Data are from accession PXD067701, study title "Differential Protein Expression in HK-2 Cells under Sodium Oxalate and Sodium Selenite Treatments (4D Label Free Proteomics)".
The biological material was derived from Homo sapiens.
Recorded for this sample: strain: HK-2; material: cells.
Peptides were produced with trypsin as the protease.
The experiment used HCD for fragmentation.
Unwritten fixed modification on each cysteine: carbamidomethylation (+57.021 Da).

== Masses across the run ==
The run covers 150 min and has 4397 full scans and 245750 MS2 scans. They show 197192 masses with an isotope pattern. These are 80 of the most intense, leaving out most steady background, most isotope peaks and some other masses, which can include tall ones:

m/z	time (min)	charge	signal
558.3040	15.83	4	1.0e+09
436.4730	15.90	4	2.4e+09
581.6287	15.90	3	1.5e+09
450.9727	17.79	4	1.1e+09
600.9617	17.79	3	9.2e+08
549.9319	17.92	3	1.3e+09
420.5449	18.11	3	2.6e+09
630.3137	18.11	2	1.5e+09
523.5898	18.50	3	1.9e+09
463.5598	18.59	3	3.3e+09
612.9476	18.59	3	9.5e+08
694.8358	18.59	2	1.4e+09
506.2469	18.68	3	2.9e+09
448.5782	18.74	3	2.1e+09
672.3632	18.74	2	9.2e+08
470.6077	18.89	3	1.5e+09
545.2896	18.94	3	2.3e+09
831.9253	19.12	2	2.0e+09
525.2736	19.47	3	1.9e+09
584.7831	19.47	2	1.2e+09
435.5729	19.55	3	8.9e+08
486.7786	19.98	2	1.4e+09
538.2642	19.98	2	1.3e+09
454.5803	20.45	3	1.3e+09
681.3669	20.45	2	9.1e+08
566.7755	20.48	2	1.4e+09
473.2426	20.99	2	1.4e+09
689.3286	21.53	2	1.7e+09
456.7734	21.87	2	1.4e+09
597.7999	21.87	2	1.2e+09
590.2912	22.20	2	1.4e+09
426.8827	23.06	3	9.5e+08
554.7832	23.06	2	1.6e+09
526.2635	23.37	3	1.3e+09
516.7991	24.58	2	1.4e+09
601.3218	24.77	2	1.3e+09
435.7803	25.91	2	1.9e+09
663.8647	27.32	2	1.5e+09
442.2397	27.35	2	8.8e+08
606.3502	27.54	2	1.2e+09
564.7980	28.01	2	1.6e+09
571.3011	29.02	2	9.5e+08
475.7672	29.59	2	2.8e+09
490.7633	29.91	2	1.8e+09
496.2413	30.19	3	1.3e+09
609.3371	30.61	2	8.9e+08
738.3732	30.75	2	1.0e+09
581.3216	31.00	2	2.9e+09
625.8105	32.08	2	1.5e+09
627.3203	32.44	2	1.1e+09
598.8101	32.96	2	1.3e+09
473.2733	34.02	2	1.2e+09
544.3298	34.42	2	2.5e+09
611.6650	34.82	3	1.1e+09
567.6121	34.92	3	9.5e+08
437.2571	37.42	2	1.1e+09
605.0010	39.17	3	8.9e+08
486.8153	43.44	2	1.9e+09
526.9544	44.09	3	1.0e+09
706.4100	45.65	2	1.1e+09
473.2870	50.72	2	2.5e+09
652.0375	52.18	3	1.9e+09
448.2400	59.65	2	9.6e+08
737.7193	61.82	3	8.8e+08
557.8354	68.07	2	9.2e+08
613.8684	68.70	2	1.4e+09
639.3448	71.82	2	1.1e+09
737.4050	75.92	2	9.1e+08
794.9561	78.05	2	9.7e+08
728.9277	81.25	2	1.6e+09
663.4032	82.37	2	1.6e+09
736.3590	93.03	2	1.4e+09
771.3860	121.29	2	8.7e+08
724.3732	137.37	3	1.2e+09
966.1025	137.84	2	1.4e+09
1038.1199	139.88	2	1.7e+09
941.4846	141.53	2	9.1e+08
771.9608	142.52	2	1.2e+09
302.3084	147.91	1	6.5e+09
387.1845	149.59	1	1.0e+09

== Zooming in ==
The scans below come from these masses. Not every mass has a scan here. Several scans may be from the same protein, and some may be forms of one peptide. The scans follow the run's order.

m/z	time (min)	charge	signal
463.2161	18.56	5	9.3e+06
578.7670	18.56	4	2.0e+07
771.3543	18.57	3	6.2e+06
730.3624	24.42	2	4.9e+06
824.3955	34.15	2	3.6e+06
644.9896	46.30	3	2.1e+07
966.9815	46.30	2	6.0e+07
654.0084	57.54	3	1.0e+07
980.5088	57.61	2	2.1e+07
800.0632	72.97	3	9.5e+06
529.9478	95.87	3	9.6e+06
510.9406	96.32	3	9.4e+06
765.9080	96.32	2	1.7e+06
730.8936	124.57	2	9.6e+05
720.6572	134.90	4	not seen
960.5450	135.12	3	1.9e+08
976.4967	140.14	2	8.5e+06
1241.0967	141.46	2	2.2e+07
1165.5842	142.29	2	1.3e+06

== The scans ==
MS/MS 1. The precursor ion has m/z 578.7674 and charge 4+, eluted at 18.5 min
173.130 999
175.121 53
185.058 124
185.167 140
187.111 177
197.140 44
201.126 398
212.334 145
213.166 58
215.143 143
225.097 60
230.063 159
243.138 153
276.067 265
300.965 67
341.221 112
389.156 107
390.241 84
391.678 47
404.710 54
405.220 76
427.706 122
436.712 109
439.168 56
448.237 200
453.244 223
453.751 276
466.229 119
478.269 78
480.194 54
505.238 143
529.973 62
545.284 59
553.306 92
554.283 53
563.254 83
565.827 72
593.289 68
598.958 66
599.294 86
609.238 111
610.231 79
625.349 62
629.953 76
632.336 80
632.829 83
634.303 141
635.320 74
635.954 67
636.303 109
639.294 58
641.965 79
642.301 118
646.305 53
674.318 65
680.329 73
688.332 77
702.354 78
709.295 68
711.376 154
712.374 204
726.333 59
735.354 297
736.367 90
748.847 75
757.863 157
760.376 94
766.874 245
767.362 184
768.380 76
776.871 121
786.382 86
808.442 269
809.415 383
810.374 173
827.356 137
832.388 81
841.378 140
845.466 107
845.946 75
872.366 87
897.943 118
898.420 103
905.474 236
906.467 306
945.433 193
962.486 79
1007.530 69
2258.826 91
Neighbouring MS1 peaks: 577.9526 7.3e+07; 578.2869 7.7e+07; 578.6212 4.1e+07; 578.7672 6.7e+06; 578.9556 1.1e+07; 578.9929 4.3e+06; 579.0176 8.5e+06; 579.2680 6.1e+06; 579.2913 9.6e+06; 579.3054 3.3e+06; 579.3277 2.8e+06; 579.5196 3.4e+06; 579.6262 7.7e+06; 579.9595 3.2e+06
Peptide candidates:
#1 CDLELETNGRDHHTADLCR (confidence 99%)
Source protein: Protein-glutamine gamma-glutamyltransferase 2 (TGM2, P21980)
Ions assigned: 175.12 -> y1, 448.24 -> y3, 563.25 -> y4, 634.30 -> y5, 735.35 -> y6, 436.71 -> y7++, 505.24 -> y8++, 726.33 -> y12++, 776.87 -> y13++, 841.38 -> y14++, 897.94 -> y15++, 598.96 -> y15+++, 641.97 -> y16+++, 276.07 -> b2, 389.16 -> b3, 427.71 -> y7-H2O++, 832.39 -> y14-H2O++, 599.29 -> y15+++ isotope, 642.30 -> y16+++ isotope

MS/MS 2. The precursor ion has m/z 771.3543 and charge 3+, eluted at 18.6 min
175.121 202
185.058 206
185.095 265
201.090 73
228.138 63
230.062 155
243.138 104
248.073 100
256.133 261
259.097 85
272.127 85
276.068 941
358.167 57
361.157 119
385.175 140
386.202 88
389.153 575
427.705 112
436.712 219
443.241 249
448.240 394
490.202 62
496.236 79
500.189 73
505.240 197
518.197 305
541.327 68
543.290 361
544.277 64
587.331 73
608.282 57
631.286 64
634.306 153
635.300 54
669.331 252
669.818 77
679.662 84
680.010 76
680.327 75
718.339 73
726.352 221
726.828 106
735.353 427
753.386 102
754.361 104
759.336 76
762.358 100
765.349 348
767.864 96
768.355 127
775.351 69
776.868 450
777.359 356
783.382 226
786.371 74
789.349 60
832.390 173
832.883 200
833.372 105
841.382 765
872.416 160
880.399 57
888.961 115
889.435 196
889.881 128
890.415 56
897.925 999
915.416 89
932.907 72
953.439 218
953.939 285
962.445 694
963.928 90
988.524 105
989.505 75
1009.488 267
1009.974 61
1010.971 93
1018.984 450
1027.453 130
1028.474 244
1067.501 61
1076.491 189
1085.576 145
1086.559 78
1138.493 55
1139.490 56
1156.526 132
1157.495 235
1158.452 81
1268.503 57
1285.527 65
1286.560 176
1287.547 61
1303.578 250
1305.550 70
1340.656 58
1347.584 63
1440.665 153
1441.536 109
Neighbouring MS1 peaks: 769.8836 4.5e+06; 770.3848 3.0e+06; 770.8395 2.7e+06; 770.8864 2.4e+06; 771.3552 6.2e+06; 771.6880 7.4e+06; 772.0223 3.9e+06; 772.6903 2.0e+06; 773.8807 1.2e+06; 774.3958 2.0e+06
Same neutral mass as scan 1, in a different charge state and at about the same time. Shared peaks include that scan's y3, y5, y6, y7++, y8++, y13++, y14++ and y15++.
Peptide candidates:
#1 CDLELETNGRDHHTADLCR (confidence 99%)
Source protein: Protein-glutamine gamma-glutamyltransferase 2 (TGM2, P21980)
Ions assigned: 175.12 -> y1, 448.24 -> y3, 634.31 -> y5, 735.35 -> y6, 872.42 -> y7, 436.71 -> y7++, 1009.49 -> y8, 505.24 -> y8++, 726.35 -> y12++, 776.87 -> y13++, 841.38 -> y14++, 897.93 -> y15++, 962.45 -> y16++, 1018.98 -> y17++, 679.66 -> y17+++, 1076.49 -> y18++, 276.07 -> b2, 389.15 -> b3, 518.20 -> b4, 631.29 -> b5, 1303.58 -> b11, 789.35 -> b13++, 932.91 -> b16++, 718.34 -> y6-NH3, 427.71 -> y7-H2O++, 496.24 -> y8-H2O++, 767.86 -> y13-H2O++, 768.36 -> y13-NH3++, 832.39 -> y14-H2O++, 832.88 -> y14-NH3++, 953.44 -> y16-H2O++, 953.94 -> y16-NH3++, 1009.97 -> y17-H2O++, 1067.50 -> y18-H2O++, 500.19 -> b4-H2O, 1286.56 -> b11-NH3, 248.07 -> a2, 361.16 -> a3, 490.20 -> a4, 765.35 -> prec-H2O+++, 1156.53 -> prec++, 243.14 -> internal LE, 358.17 -> internal DLE

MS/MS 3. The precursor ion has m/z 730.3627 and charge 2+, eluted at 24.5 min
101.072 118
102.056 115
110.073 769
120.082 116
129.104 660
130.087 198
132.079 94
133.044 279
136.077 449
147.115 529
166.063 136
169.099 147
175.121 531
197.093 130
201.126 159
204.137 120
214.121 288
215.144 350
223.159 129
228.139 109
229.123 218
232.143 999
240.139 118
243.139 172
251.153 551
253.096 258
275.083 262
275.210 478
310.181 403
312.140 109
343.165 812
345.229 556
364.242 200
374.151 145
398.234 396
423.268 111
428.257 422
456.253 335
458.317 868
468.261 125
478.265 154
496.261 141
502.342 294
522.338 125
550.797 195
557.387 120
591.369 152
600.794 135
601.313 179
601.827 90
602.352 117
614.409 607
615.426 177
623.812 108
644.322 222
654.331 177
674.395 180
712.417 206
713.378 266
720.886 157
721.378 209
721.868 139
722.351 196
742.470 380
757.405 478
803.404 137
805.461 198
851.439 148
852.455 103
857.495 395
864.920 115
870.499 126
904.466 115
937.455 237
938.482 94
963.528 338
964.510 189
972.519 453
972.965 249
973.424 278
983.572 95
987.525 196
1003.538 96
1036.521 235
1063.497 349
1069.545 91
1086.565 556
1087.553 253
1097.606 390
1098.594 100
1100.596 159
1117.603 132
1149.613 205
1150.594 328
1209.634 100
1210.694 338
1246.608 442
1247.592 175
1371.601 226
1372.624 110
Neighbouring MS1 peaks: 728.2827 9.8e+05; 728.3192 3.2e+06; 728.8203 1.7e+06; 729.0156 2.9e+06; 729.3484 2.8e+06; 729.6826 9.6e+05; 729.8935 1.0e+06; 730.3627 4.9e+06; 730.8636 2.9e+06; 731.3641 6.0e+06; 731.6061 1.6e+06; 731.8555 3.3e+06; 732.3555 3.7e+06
Peptide candidates:
#1 VNCNDDQGVLLGR (confidence 99%)
Source protein: Protein-glutamine gamma-glutamyltransferase 2 (TGM2, P21980)
Ions assigned: 175.12 -> y1, 232.14 -> y2, 345.23 -> y3, 458.32 -> y4, 557.39 -> y5, 614.41 -> y6, 742.47 -> y7, 857.50 -> y8, 972.52 -> y9, 1086.57 -> y10, 1246.61 -> y11, 623.81 -> y11++, 214.12 -> b2, 374.15 -> b3, 1069.55 -> y10-NH3, 197.09 -> b2-NH3, 101.07 -> immonium Q, 133.04 -> immonium C(cam)

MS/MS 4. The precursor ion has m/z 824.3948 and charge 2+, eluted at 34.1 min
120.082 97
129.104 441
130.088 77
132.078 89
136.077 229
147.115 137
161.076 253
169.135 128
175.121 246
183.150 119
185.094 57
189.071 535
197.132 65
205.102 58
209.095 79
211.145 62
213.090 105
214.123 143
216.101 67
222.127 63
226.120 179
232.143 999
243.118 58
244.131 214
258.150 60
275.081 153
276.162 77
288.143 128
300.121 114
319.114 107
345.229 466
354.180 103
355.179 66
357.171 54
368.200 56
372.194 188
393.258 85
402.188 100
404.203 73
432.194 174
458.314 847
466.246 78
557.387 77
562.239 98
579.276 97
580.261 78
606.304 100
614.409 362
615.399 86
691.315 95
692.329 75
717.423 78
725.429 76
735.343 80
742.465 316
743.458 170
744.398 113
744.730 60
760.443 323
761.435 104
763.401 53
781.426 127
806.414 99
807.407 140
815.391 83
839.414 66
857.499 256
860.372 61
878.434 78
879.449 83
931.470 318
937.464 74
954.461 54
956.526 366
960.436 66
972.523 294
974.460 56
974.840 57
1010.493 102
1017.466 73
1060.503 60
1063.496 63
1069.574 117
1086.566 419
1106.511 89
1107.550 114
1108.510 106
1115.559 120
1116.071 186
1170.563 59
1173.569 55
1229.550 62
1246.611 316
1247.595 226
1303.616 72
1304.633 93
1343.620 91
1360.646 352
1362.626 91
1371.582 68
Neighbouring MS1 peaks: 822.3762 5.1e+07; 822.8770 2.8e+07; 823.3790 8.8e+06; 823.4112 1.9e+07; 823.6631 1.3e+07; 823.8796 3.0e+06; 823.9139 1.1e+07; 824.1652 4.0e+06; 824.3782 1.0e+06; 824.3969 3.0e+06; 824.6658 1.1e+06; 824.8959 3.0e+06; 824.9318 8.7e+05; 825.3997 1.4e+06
Against scan 3, the neutral mass is about 188.06 Da heavier. The peaks in common include scan 3's y4, y5, y6, y7, y8, y9, y10 and y11. Shifted by that mass: that scan's b2 to 402.19 (b4 here).
Peptide candidates:
#1 GMVNCNDDQGVLLGR (confidence 99%)
Source protein: Protein-glutamine gamma-glutamyltransferase 2 (TGM2, P21980)
Ions assigned: 175.12 -> y1, 232.14 -> y2, 345.23 -> y3, 458.31 -> y4, 557.39 -> y5, 614.41 -> y6, 742.47 -> y7, 857.50 -> y8, 972.52 -> y9, 1086.57 -> y10, 1246.61 -> y11, 1360.65 -> y12, 189.07 -> b2, 288.14 -> b3, 402.19 -> b4, 725.43 -> y7-NH3, 1343.62 -> y12-NH3, 161.08 -> a2, 815.39 -> prec-H2O++

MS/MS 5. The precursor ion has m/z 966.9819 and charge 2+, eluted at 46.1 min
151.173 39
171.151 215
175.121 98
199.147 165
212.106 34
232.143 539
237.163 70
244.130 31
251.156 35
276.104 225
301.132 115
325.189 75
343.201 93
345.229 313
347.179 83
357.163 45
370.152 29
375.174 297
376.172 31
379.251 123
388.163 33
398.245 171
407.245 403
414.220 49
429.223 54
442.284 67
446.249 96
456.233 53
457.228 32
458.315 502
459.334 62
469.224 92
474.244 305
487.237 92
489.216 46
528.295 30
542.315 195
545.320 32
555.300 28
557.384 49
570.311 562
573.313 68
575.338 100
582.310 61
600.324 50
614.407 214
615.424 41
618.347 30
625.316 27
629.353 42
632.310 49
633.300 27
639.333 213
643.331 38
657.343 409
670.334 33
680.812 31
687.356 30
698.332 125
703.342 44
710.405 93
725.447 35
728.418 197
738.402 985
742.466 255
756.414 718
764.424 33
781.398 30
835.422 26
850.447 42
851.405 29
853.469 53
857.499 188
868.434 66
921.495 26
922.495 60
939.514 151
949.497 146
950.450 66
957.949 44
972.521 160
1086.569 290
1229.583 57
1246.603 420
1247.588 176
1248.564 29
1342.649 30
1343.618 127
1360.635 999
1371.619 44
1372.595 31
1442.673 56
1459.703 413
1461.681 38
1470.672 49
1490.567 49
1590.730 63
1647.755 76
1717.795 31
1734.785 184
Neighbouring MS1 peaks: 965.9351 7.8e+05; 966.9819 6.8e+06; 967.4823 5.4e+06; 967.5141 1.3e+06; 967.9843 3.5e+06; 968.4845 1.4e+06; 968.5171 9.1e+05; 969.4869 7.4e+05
Against scan 4, this peptide measures about 285.17 Da heavier. Shared peaks include scan 4's y5, y6, y7, y8, y9, y10, y11 and y12. Shifted by that mass: scan 4's b2 to 474.24 (b5 here), b3 to 573.31 (b6 here), b4 to 687.36 (b7 here).
Peptide candidates:
#1 VVSGMVNCNDDQGVLLGR (confidence 99%)
Source protein: Protein-glutamine gamma-glutamyltransferase 2 (TGM2, P21980)
Ions assigned: 175.12 -> y1, 232.14 -> y2, 345.23 -> y3, 458.32 -> y4, 557.38 -> y5, 614.41 -> y6, 742.47 -> y7, 857.50 -> y8, 972.52 -> y9, 1086.57 -> y10, 1246.60 -> y11, 1360.64 -> y12, 1459.70 -> y13, 199.15 -> b2, 343.20 -> b4, 474.24 -> b5, 573.31 -> b6, 687.36 -> b7, 725.45 -> y7-NH3, 1229.58 -> y11-NH3, 1342.65 -> y12-H2O, 1343.62 -> y12-NH3, 1442.67 -> y13-NH3, 1717.80 -> y16-NH3, 325.19 -> b4-H2O, 456.23 -> b5-H2O, 555.30 -> b6-H2O, 670.33 -> b7-NH3, 171.15 -> a2, 446.25 -> a5, 545.32 -> a6, 244.13 -> internal VSG, 276.10 -> internal SGM, 375.17 -> internal VSGM, 398.25 -> internal QGVL

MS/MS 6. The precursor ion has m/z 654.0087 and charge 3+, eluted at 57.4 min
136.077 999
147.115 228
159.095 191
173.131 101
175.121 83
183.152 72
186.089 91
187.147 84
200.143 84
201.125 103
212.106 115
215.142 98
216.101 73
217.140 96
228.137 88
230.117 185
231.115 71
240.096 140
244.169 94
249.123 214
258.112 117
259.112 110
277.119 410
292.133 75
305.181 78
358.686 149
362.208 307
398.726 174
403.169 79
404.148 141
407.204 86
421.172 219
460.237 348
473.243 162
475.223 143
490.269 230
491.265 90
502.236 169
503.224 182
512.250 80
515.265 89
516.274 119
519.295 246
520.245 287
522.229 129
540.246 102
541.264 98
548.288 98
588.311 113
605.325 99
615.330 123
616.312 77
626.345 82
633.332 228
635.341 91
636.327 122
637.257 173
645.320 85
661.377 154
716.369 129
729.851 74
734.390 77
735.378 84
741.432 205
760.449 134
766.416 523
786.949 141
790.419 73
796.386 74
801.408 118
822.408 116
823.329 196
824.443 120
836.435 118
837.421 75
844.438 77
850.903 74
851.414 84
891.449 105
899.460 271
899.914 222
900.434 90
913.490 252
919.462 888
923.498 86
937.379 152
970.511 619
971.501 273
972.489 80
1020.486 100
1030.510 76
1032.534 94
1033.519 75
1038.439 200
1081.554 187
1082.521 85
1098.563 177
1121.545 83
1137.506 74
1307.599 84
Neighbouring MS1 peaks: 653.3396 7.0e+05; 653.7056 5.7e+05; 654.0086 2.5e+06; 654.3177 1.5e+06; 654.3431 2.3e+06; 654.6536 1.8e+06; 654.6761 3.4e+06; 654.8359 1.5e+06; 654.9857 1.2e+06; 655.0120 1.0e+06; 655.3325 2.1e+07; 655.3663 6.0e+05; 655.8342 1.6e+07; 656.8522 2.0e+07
Peptide candidates:
#1 QEYVLTQQGFIYQGSAK (confidence 99%)
Source protein: Protein-glutamine gamma-glutamyltransferase 2 (TGM2, P21980)
Ions assigned: 147.12 -> y1, 305.18 -> y3, 362.21 -> y4, 490.27 -> y5, 766.42 -> y7, 913.49 -> y8, 970.51 -> y9, 1098.56 -> y10, 258.11 -> b2, 421.17 -> b3, 520.25 -> b4, 633.33 -> b5, 734.39 -> b6, 200.14 -> y2-H2O, 201.13 -> y2-NH3, 473.24 -> y5-NH3, 1081.55 -> y10-NH3, 240.10 -> b2-H2O, 403.17 -> b3-H2O, 404.15 -> b3-NH3, 502.24 -> b4-H2O, 503.22 -> b4-NH3, 615.33 -> b5-H2O, 616.31 -> b5-NH3, 716.37 -> b6-H2O, 844.44 -> b7-H2O, 972.49 -> b8-H2O, 1030.51 -> b9-NH3, 230.12 -> a2, 216.10 -> internal GSA, 136.08 -> immonium Y

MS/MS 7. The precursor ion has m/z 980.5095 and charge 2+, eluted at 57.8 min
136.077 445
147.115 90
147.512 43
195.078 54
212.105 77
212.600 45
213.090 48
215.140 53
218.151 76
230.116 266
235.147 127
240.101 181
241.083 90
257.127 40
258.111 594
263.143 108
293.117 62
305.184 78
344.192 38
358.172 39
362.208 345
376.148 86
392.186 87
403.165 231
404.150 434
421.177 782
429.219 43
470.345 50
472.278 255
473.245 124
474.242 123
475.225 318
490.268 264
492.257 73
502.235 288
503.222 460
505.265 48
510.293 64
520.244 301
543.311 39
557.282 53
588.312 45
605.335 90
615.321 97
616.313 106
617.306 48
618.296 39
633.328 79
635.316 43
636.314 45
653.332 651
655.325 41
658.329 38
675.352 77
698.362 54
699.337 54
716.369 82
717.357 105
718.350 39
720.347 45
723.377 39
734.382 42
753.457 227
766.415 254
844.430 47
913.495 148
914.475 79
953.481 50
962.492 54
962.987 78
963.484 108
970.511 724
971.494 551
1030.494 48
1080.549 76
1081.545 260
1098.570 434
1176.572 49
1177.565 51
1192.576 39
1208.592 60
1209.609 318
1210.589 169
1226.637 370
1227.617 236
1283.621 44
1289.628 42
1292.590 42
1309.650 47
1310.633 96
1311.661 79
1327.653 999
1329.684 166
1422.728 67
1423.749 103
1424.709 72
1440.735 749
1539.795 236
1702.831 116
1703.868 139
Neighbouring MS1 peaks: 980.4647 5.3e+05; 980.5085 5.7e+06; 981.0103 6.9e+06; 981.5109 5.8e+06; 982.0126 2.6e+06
The same neutral mass as scan 6, at another charge and at about the same time. The peaks in common include scan 6's y1, y3, y4, y5, y7, y8, y9 and y10.
Peptide candidates:
#1 QEYVLTQQGFIYQGSAK (confidence 99%)
Source protein: Protein-glutamine gamma-glutamyltransferase 2 (TGM2, P21980)
Ions assigned: 147.12 -> y1, 218.15 -> y2, 305.18 -> y3, 362.21 -> y4, 490.27 -> y5, 653.33 -> y6, 766.42 -> y7, 913.50 -> y8, 970.51 -> y9, 1098.57 -> y10, 1226.64 -> y11, 1327.65 -> y12, 1440.74 -> y13, 258.11 -> b2, 421.18 -> b3, 520.24 -> b4, 633.33 -> b5, 734.38 -> b6, 344.19 -> y4-H2O, 473.25 -> y5-NH3, 635.32 -> y6-H2O, 636.31 -> y6-NH3, 953.48 -> y9-NH3, 1080.55 -> y10-H2O, 1081.55 -> y10-NH3, 1209.61 -> y11-NH3, 1309.65 -> y12-H2O, 1310.63 -> y12-NH3, 655.33 -> y12-H2O++, 1422.73 -> y13-H2O, 1423.75 -> y13-NH3, 240.10 -> b2-H2O, 241.08 -> b2-NH3, 403.17 -> b3-H2O, 404.15 -> b3-NH3, 502.24 -> b4-H2O, 503.22 -> b4-NH3, 615.32 -> b5-H2O, 616.31 -> b5-NH3, 716.37 -> b6-H2O, 717.36 -> b6-NH3, 844.43 -> b7-H2O, 1030.49 -> b9-NH3, 1176.57 -> b10-H2O, 1177.57 -> b10-NH3, 230.12 -> a2, 605.34 -> a5, 971.49 -> prec-H2O++, 215.14 -> internal LT, 235.15 -> internal YV-CO, 257.13 -> internal QQ, 263.14 -> internal YV, 293.12 -> internal EY, 392.19 -> internal EYV, 136.08 -> immonium Y

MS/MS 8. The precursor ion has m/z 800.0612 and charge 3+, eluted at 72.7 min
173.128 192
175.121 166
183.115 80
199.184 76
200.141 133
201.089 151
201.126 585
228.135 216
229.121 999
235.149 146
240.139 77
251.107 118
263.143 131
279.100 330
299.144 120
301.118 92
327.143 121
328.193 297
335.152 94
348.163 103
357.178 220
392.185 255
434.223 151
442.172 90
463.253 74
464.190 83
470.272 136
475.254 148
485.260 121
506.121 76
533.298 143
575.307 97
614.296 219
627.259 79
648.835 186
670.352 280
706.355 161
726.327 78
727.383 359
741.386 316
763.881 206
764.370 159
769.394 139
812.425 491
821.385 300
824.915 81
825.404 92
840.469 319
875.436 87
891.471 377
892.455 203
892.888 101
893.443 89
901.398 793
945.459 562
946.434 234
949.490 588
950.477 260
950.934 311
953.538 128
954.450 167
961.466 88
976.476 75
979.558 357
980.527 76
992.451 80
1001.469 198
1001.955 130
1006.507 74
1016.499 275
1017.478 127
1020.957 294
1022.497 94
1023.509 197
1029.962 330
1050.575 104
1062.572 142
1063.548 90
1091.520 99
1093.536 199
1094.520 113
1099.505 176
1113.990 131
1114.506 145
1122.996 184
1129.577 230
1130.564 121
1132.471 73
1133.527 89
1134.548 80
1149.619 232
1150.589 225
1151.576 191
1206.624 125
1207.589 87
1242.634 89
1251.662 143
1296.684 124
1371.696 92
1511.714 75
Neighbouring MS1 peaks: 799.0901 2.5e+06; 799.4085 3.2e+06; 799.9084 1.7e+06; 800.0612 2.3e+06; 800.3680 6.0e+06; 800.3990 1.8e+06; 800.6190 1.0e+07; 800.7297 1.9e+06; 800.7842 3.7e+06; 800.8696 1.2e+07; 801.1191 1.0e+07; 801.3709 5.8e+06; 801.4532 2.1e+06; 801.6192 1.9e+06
Peptide candidates:
#1 VTNYNSAHDQNSNLLIEYFR (confidence 90%)
Source protein: Protein-glutamine gamma-glutamyltransferase 2 (TGM2, P21980)
Ions assigned: 175.12 -> y1, 485.26 -> y3, 614.30 -> y4, 727.38 -> y5, 840.47 -> y6, 953.54 -> y7, 824.92 -> y13++, 1099.51 -> y18++, 201.13 -> b2, 299.14 -> y4-NH3++, 1050.58 -> y8-NH3, 1251.66 -> y10-NH3, 183.12 -> b2-H2O, 1029.96 -> b18-H2O++, 173.13 -> a2

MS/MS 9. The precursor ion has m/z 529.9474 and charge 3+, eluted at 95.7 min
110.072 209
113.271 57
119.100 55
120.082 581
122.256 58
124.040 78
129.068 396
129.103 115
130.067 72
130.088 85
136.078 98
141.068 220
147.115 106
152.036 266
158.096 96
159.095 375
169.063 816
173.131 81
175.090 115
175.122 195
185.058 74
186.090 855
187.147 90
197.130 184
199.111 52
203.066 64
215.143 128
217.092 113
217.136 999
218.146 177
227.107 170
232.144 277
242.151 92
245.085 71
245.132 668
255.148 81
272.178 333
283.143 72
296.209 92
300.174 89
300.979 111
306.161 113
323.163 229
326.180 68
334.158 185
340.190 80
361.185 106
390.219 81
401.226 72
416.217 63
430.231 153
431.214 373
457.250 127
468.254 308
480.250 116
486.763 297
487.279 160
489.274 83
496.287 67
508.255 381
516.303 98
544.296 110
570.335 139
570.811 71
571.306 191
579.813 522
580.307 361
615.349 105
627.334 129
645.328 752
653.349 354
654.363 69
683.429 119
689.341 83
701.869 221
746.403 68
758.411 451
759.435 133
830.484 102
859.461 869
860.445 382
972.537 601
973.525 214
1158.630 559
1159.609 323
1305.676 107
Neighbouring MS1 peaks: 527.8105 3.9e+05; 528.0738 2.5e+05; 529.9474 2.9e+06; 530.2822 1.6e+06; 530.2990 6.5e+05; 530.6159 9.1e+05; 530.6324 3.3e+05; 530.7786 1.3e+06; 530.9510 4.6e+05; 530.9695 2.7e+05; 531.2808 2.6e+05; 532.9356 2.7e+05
Peptide candidates:
#1 GQPFWLTLHFEGR (confidence 99%)
Source protein: Protein-glutamine gamma-glutamyltransferase 2 (TGM2, P21980)
Ions assigned: 175.12 -> y1, 232.14 -> y2, 361.19 -> y3, 508.26 -> y4, 645.33 -> y5, 323.16 -> y5++, 758.41 -> y6, 859.46 -> y7, 430.23 -> y7++, 972.54 -> y8, 486.76 -> y8++, 1158.63 -> y9, 579.81 -> y9++, 1305.68 -> y10, 653.35 -> y10++, 701.87 -> y11++, 468.25 -> y11+++, 186.09 -> b2, 283.14 -> b3, 570.81 -> y9-H2O++, 571.31 -> y9-NH3++, 169.06 -> b2-NH3, 158.10 -> a2, 255.15 -> a3, 401.23 -> internal WLT, 431.21 -> internal PFW, 544.30 -> internal PFWL, 110.07 -> immonium H, 120.08 -> immonium F, 159.10 -> immonium W

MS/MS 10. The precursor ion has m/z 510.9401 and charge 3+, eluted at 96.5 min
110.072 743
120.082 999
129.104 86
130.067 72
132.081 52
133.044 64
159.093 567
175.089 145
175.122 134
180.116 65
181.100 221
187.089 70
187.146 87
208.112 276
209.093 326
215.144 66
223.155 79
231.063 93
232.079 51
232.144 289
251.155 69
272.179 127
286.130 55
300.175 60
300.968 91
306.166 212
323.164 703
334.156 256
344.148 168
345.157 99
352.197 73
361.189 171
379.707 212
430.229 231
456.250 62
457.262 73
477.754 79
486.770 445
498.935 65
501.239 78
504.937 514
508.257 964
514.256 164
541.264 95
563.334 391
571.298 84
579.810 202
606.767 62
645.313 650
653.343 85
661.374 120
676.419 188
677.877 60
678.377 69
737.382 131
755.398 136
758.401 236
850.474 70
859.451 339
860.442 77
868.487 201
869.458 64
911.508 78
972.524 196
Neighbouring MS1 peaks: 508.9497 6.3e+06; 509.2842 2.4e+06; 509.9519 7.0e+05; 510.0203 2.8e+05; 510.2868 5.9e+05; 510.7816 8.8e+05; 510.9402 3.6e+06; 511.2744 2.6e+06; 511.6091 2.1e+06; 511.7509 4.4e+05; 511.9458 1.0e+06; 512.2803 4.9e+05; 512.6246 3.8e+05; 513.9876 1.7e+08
Compared with scan 9, the neutral mass is about 57.02 Da lighter. Shared peaks include scan 9's y5++, y6, y7, y7++, y8, y8++, y9++ and y10++.
Peptide candidates:
#1 QPFWLTLHFEGR (confidence 99%)
Source protein: Protein-glutamine gamma-glutamyltransferase 2 (TGM2, P21980)
Ions assigned: 175.12 -> y1, 232.14 -> y2, 361.19 -> y3, 181.10 -> y3++, 508.26 -> y4, 645.31 -> y5, 323.16 -> y5++, 758.40 -> y6, 379.71 -> y6++, 859.45 -> y7, 430.23 -> y7++, 972.52 -> y8, 486.77 -> y8++, 579.81 -> y9++, 653.34 -> y10++, 477.75 -> y8-H2O++, 571.30 -> y9-NH3++, 208.11 -> b2-H2O, 209.09 -> b2-NH3, 541.26 -> b4-H2O, 755.40 -> b6-H2O, 868.49 -> b7-H2O, 869.46 -> b7-NH3, 504.94 -> prec-H2O+++, 251.16 -> internal LH, 272.18 -> internal WL-CO, 300.18 -> internal WL, 306.17 -> internal FW-CO, 334.16 -> internal FW, 110.07 -> immonium H, 120.08 -> immonium F, 159.09 -> immonium W

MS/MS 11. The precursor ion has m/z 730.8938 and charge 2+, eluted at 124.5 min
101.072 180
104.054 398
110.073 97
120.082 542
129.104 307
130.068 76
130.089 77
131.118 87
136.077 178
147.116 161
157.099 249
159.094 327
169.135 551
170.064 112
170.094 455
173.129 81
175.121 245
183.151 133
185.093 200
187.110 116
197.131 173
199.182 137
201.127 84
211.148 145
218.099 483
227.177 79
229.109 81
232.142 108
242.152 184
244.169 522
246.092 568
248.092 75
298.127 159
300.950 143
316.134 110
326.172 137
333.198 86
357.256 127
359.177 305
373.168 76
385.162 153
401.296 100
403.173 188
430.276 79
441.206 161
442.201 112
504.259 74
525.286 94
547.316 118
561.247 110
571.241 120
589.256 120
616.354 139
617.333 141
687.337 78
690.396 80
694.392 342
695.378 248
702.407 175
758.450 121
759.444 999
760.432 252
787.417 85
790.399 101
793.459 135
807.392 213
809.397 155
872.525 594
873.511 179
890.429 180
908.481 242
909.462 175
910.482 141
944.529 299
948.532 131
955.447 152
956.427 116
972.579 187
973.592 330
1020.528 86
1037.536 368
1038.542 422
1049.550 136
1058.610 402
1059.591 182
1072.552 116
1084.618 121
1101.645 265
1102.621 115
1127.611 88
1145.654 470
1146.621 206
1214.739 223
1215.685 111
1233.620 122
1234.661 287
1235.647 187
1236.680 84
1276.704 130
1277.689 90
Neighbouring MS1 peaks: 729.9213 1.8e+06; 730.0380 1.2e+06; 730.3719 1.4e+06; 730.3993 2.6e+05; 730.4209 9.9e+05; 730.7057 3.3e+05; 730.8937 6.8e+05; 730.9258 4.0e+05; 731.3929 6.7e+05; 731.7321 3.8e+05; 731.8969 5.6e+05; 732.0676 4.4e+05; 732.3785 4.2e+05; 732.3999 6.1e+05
Peptide candidates:
#1 SPMSWIGSVDILR (confidence 99%)
Source protein: Protein-glutamine gamma-glutamyltransferase 2 (TGM2, P21980)
Ions assigned: 175.12 -> y1, 401.30 -> y3, 702.41 -> y6, 759.44 -> y7, 872.53 -> y8, 1058.61 -> y9, 1145.65 -> y10, 1276.70 -> y11, 185.09 -> b2, 316.13 -> b3, 403.17 -> b4, 589.26 -> b5, 1127.61 -> y10-H2O, 298.13 -> b3-H2O, 385.16 -> b4-H2O, 571.24 -> b5-H2O, 157.10 -> a2, 104.05 -> immonium M, 159.09 -> immonium W

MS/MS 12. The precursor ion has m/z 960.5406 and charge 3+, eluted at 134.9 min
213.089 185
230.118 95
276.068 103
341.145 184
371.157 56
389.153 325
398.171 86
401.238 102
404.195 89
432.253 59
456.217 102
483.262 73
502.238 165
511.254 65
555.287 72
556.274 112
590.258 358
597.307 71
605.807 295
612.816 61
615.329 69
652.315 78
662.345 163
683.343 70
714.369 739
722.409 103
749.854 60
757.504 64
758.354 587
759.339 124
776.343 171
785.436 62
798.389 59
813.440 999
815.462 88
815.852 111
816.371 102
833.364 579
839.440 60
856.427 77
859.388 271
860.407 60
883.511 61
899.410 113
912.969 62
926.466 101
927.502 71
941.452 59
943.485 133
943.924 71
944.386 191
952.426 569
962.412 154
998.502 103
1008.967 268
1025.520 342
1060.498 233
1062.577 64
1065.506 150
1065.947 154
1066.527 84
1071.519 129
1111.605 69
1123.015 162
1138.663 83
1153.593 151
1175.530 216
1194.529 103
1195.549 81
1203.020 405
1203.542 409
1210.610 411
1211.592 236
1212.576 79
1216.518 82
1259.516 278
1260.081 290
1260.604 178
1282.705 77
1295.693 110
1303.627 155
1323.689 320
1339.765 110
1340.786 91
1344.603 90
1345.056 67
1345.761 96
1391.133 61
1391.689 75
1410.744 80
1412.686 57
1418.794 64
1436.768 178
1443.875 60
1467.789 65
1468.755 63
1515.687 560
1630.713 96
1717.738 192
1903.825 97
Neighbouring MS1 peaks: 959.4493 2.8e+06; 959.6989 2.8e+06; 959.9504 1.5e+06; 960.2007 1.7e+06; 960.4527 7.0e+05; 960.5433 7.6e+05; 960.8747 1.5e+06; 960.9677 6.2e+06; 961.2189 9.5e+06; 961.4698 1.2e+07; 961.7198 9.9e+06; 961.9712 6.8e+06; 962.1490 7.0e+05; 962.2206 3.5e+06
Peptide candidates:
#1 EKEQHVALVTSTLPPLPLPPMLPEDK (confidence 60%)
Source protein: Cyclin-dependent kinase 13 (CDK13, Q14004), if the peptide is right
Ions assigned: 926.47 -> y8, 722.41 -> y13++, 652.32 -> b5, 1323.69 -> b12, 662.35 -> b12++, 1436.77 -> b13, 1295.69 -> a12
Further peaks fit a co-eluting peptide: IMRPTDVPDQGLLCDLLWSDPDKDVQGWGENDR [z=4] - 1515.69 -> y13, 1630.71 -> y14, 1717.74 -> y15, 1903.83 -> y16

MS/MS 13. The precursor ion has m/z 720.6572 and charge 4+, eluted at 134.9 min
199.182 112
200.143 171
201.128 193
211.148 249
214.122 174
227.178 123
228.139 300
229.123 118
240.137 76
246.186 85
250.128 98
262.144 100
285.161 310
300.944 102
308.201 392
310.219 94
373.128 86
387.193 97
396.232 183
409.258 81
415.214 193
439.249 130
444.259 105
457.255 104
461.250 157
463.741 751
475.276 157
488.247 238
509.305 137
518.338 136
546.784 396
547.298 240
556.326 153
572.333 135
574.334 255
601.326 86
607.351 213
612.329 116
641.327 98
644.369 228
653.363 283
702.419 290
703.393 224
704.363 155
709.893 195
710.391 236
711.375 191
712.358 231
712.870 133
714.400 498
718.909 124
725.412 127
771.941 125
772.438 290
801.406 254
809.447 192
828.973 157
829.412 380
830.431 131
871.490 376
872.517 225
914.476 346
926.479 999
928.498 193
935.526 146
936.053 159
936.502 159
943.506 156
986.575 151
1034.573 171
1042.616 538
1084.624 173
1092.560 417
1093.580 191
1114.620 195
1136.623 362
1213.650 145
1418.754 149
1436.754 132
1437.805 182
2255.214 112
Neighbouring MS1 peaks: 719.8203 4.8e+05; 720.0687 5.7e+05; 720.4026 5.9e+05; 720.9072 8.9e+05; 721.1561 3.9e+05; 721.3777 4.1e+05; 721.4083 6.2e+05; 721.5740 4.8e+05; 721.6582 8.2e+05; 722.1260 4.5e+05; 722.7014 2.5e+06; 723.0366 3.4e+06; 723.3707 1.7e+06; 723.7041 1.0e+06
Peptide candidates:
#1 EKEQHVALVTSTLPPLPLPPMLPEDK (confidence 90%)
Source protein: Cyclin-dependent kinase 13 (CDK13, Q14004)
Ions assigned: 262.14 -> y2, 488.25 -> y4, 601.33 -> y5, 829.41 -> y7, 415.21 -> y7++, 926.48 -> y8, 463.74 -> y8++, 1136.62 -> y10, 1114.62 -> y21++, 387.19 -> b3, 1034.57 -> b9, 718.91 -> b13++, 240.14 -> b2-H2O, 653.36 -> b12-H2O++, 1418.75 -> b13-H2O, 709.89 -> b13-H2O++, 710.39 -> b13-NH3++, 308.20 -> internal LPP, 518.34 -> internal PPLPL

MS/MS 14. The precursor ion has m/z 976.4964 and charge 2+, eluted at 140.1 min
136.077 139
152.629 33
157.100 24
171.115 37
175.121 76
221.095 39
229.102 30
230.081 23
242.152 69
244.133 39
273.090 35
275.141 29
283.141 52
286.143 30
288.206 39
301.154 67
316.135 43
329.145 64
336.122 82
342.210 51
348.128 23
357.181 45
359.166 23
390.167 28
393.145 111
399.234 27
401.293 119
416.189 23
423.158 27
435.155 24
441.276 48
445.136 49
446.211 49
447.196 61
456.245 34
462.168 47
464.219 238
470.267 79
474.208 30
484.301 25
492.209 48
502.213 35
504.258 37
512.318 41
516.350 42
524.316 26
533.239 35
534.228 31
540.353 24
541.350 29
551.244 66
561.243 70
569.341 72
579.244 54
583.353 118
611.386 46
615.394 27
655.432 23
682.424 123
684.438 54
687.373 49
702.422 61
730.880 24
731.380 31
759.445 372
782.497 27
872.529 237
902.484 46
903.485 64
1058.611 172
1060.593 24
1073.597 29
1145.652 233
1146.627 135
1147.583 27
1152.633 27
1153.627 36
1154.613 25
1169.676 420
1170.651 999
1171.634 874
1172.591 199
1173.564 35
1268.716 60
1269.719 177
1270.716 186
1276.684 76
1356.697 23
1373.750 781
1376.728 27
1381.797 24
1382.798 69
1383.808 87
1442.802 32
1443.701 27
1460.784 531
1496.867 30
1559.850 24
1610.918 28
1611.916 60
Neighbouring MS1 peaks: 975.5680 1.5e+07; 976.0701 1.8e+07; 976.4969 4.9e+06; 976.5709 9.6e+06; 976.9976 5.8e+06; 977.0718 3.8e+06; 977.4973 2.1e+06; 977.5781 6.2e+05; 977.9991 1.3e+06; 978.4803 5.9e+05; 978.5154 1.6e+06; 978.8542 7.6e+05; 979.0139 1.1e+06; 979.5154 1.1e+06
Against scan 11, the neutral mass is about 491.21 Da heavier. Recurring here: scan 11's y1, y3, y6, y7, y8, y9, y10 and y11.
Peptide candidates:
#1 YGDGVSPMSWIGSVDILR (confidence 99%)
Source protein: Protein-glutamine gamma-glutamyltransferase 2 (TGM2, P21980)
Ions assigned: 175.12 -> y1, 288.21 -> y2, 401.29 -> y3, 615.39 -> y5, 702.42 -> y6, 759.45 -> y7, 872.53 -> y8, 1058.61 -> y9, 1145.65 -> y10, 1276.68 -> y11, 1373.75 -> y12, 687.37 -> y12++, 1460.78 -> y13, 730.88 -> y13++, 1559.85 -> y14, 221.10 -> b2, 336.12 -> b3, 393.15 -> b4, 492.21 -> b5, 579.24 -> b6, 1356.70 -> y12-NH3, 474.21 -> b5-H2O, 561.24 -> b6-H2O, 464.22 -> a5, 230.08 -> internal GDG, 244.13 -> internal GVS, 316.14 -> internal SPM, 441.28 -> internal VDIL, 136.08 -> immonium Y, 731.38 -> y13++ isotope

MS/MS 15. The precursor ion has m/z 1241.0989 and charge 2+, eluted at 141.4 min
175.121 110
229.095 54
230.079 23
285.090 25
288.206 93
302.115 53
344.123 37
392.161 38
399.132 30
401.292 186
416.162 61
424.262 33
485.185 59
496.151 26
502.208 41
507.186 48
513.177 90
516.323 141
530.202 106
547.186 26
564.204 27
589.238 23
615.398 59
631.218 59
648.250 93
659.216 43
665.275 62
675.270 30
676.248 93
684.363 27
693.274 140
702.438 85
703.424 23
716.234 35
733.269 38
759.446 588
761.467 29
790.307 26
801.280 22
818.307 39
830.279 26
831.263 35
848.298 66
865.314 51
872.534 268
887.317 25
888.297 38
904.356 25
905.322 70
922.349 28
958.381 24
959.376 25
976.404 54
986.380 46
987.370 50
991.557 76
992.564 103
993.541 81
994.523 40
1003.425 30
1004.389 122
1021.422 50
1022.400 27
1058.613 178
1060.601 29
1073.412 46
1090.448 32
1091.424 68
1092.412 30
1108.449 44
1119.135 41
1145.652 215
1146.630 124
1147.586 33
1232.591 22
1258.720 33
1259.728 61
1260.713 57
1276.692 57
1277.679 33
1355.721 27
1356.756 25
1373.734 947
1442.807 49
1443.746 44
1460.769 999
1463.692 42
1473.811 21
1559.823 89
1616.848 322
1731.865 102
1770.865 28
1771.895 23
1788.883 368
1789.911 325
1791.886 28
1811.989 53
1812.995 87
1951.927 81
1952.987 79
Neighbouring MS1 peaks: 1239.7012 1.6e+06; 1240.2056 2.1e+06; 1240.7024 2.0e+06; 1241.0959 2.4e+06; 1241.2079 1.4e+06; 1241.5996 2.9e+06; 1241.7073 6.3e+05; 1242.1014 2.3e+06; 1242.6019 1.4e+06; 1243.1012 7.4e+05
Relative to scan 14, the neutral mass is about 529.20 Da heavier. Recurring here: scan 14's y7, y8, y9, y10, y11, y12, y13 and y14. Shifted by that mass: that scan's b3 to 865.31 (b7 here), b4 to 922.35 (b8 here), b5 to 1021.42 (b9 here), b6 to 1108.45 (b10 here).
Peptide candidates:
#1 WDNNYGDGVSPMSWIGSVDILR (confidence 99%)
Source protein: Protein-glutamine gamma-glutamyltransferase 2 (TGM2, P21980)
Ions assigned: 175.12 -> y1, 288.21 -> y2, 401.29 -> y3, 516.32 -> y4, 615.40 -> y5, 759.45 -> y7, 872.53 -> y8, 1058.61 -> y9, 1145.65 -> y10, 1276.69 -> y11, 1373.73 -> y12, 1460.77 -> y13, 1559.82 -> y14, 1616.85 -> y15, 1731.87 -> y16, 1788.88 -> y17, 1951.93 -> y18, 302.12 -> b2, 416.16 -> b3, 530.20 -> b4, 693.27 -> b5, 865.31 -> b7, 922.35 -> b8, 1021.42 -> b9, 1108.45 -> b10, 1355.72 -> y12-H2O, 1443.75 -> y13-NH3, 1770.87 -> y17-H2O, 1771.90 -> y17-NH3, 399.13 -> b3-NH3, 513.18 -> b4-NH3, 675.27 -> b5-H2O, 676.25 -> b5-NH3, 733.27 -> b6-NH3, 848.30 -> b7-NH3, 905.32 -> b8-NH3, 1004.39 -> b9-NH3, 1090.45 -> b10-H2O, 1091.42 -> b10-NH3, 502.21 -> a4, 665.28 -> a5, 1232.59 -> prec-NH3++, 229.10 -> internal NN, 230.08 -> internal DN, 344.12 -> internal DNN, 392.16 -> internal NNY, 507.19 -> internal DNNY

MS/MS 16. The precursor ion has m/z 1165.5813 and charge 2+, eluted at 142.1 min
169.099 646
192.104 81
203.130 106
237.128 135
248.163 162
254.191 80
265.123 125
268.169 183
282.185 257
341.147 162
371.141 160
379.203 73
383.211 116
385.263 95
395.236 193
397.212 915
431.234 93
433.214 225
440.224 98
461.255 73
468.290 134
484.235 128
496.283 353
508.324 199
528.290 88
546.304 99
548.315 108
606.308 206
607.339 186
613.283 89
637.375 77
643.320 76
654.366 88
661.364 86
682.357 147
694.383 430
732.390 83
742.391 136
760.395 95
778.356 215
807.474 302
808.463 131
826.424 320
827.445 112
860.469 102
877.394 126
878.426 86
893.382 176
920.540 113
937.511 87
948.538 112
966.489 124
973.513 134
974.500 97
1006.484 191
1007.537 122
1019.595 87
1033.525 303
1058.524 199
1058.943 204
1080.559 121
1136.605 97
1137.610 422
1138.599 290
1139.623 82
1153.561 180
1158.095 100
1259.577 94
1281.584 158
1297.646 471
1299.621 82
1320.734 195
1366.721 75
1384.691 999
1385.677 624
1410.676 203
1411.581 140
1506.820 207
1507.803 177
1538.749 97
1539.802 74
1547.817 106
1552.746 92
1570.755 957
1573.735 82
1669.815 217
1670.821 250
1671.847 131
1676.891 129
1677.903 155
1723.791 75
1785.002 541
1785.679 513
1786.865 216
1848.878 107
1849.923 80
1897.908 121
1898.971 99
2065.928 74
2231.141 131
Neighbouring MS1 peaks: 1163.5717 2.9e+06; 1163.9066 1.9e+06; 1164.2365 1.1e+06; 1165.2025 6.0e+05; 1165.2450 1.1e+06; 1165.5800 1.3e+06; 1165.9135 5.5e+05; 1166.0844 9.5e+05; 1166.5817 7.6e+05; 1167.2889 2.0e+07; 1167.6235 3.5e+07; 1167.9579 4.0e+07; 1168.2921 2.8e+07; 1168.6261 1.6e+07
Peptide candidates:
#1 YTPAIDVWSCGCILGELFTK (confidence 99%)
Source protein: Cyclin-dependent kinase 13 (CDK13, Q14004) (or a close relative)
Ions assigned: 248.16 -> y2, 395.24 -> y3, 508.32 -> y4, 694.38 -> y6, 807.47 -> y7, 920.54 -> y8, 1080.56 -> y9, 1137.61 -> y10, 1297.65 -> y11, 1384.69 -> y12, 1570.76 -> y13, 1669.82 -> y14, 1897.91 -> y16, 1033.53 -> y18++, 265.12 -> b2, 433.21 -> b4, 546.30 -> b5, 760.40 -> b7, 1552.75 -> y13-H2O, 826.42 -> y14-H2O++, 528.29 -> b5-H2O, 643.32 -> b6-H2O, 742.39 -> b7-H2O, 237.13 -> a2, 282.19 -> internal PAI, 397.21 -> internal PAID, 496.28 -> internal PAIDV, 1670.82 -> y14 isotope

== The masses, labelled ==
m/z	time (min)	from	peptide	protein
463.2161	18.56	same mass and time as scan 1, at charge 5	CDLELETNGRDHHTADLCR	TGM2
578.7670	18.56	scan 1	CDLELETNGRDHHTADLCR	TGM2
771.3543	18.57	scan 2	CDLELETNGRDHHTADLCR	TGM2
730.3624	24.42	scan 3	VNCNDDQGVLLGR	TGM2
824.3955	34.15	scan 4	GMVNCNDDQGVLLGR	TGM2
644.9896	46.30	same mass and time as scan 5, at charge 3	VVSGMVNCNDDQGVLLGR	TGM2
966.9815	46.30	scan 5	VVSGMVNCNDDQGVLLGR	TGM2
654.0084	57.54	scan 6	QEYVLTQQGFIYQGSAK	TGM2
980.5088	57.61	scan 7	QEYVLTQQGFIYQGSAK	TGM2
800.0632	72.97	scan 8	VTNYNSAHDQNSNLLIEYFR	TGM2
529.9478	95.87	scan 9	GQPFWLTLHFEGR	TGM2
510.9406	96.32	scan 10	QPFWLTLHFEGR	TGM2
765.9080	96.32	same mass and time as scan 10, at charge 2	QPFWLTLHFEGR	TGM2
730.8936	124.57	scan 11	SPMSWIGSVDILR	TGM2
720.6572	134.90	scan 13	EKEQHVALVTSTLPPLPLPPMLPEDK	CDK13
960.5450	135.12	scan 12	EKEQHVALVTSTLPPLPLPPMLPEDK (uncertain)	CDK13, if the peptide is right
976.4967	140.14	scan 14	YGDGVSPMSWIGSVDILR	TGM2
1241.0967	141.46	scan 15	WDNNYGDGVSPMSWIGSVDILR	TGM2
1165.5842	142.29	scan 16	YTPAIDVWSCGCILGELFTK	CDK13 (or a close relative)

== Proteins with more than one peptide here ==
- Scans 1, 2, 3, 4, 5, 6, 7, 8, 9, 10, 11, 14 and 15: 11 peptides of Protein-glutamine gamma-glutamyltransferase 2 (TGM2, P21980). These scans cover residues 10-28, 36-48, 157-173, 223-262 and 298-317 of its 687 residues.
- Scans 13 and 16: 2 peptides of Cyclin-dependent kinase 13 (CDK13, Q14004). These scans cover residues 595-620 and 891-910 of its 1512 residues. 1 of the peptides could also come from a close relative. Scan 12 may belong here too.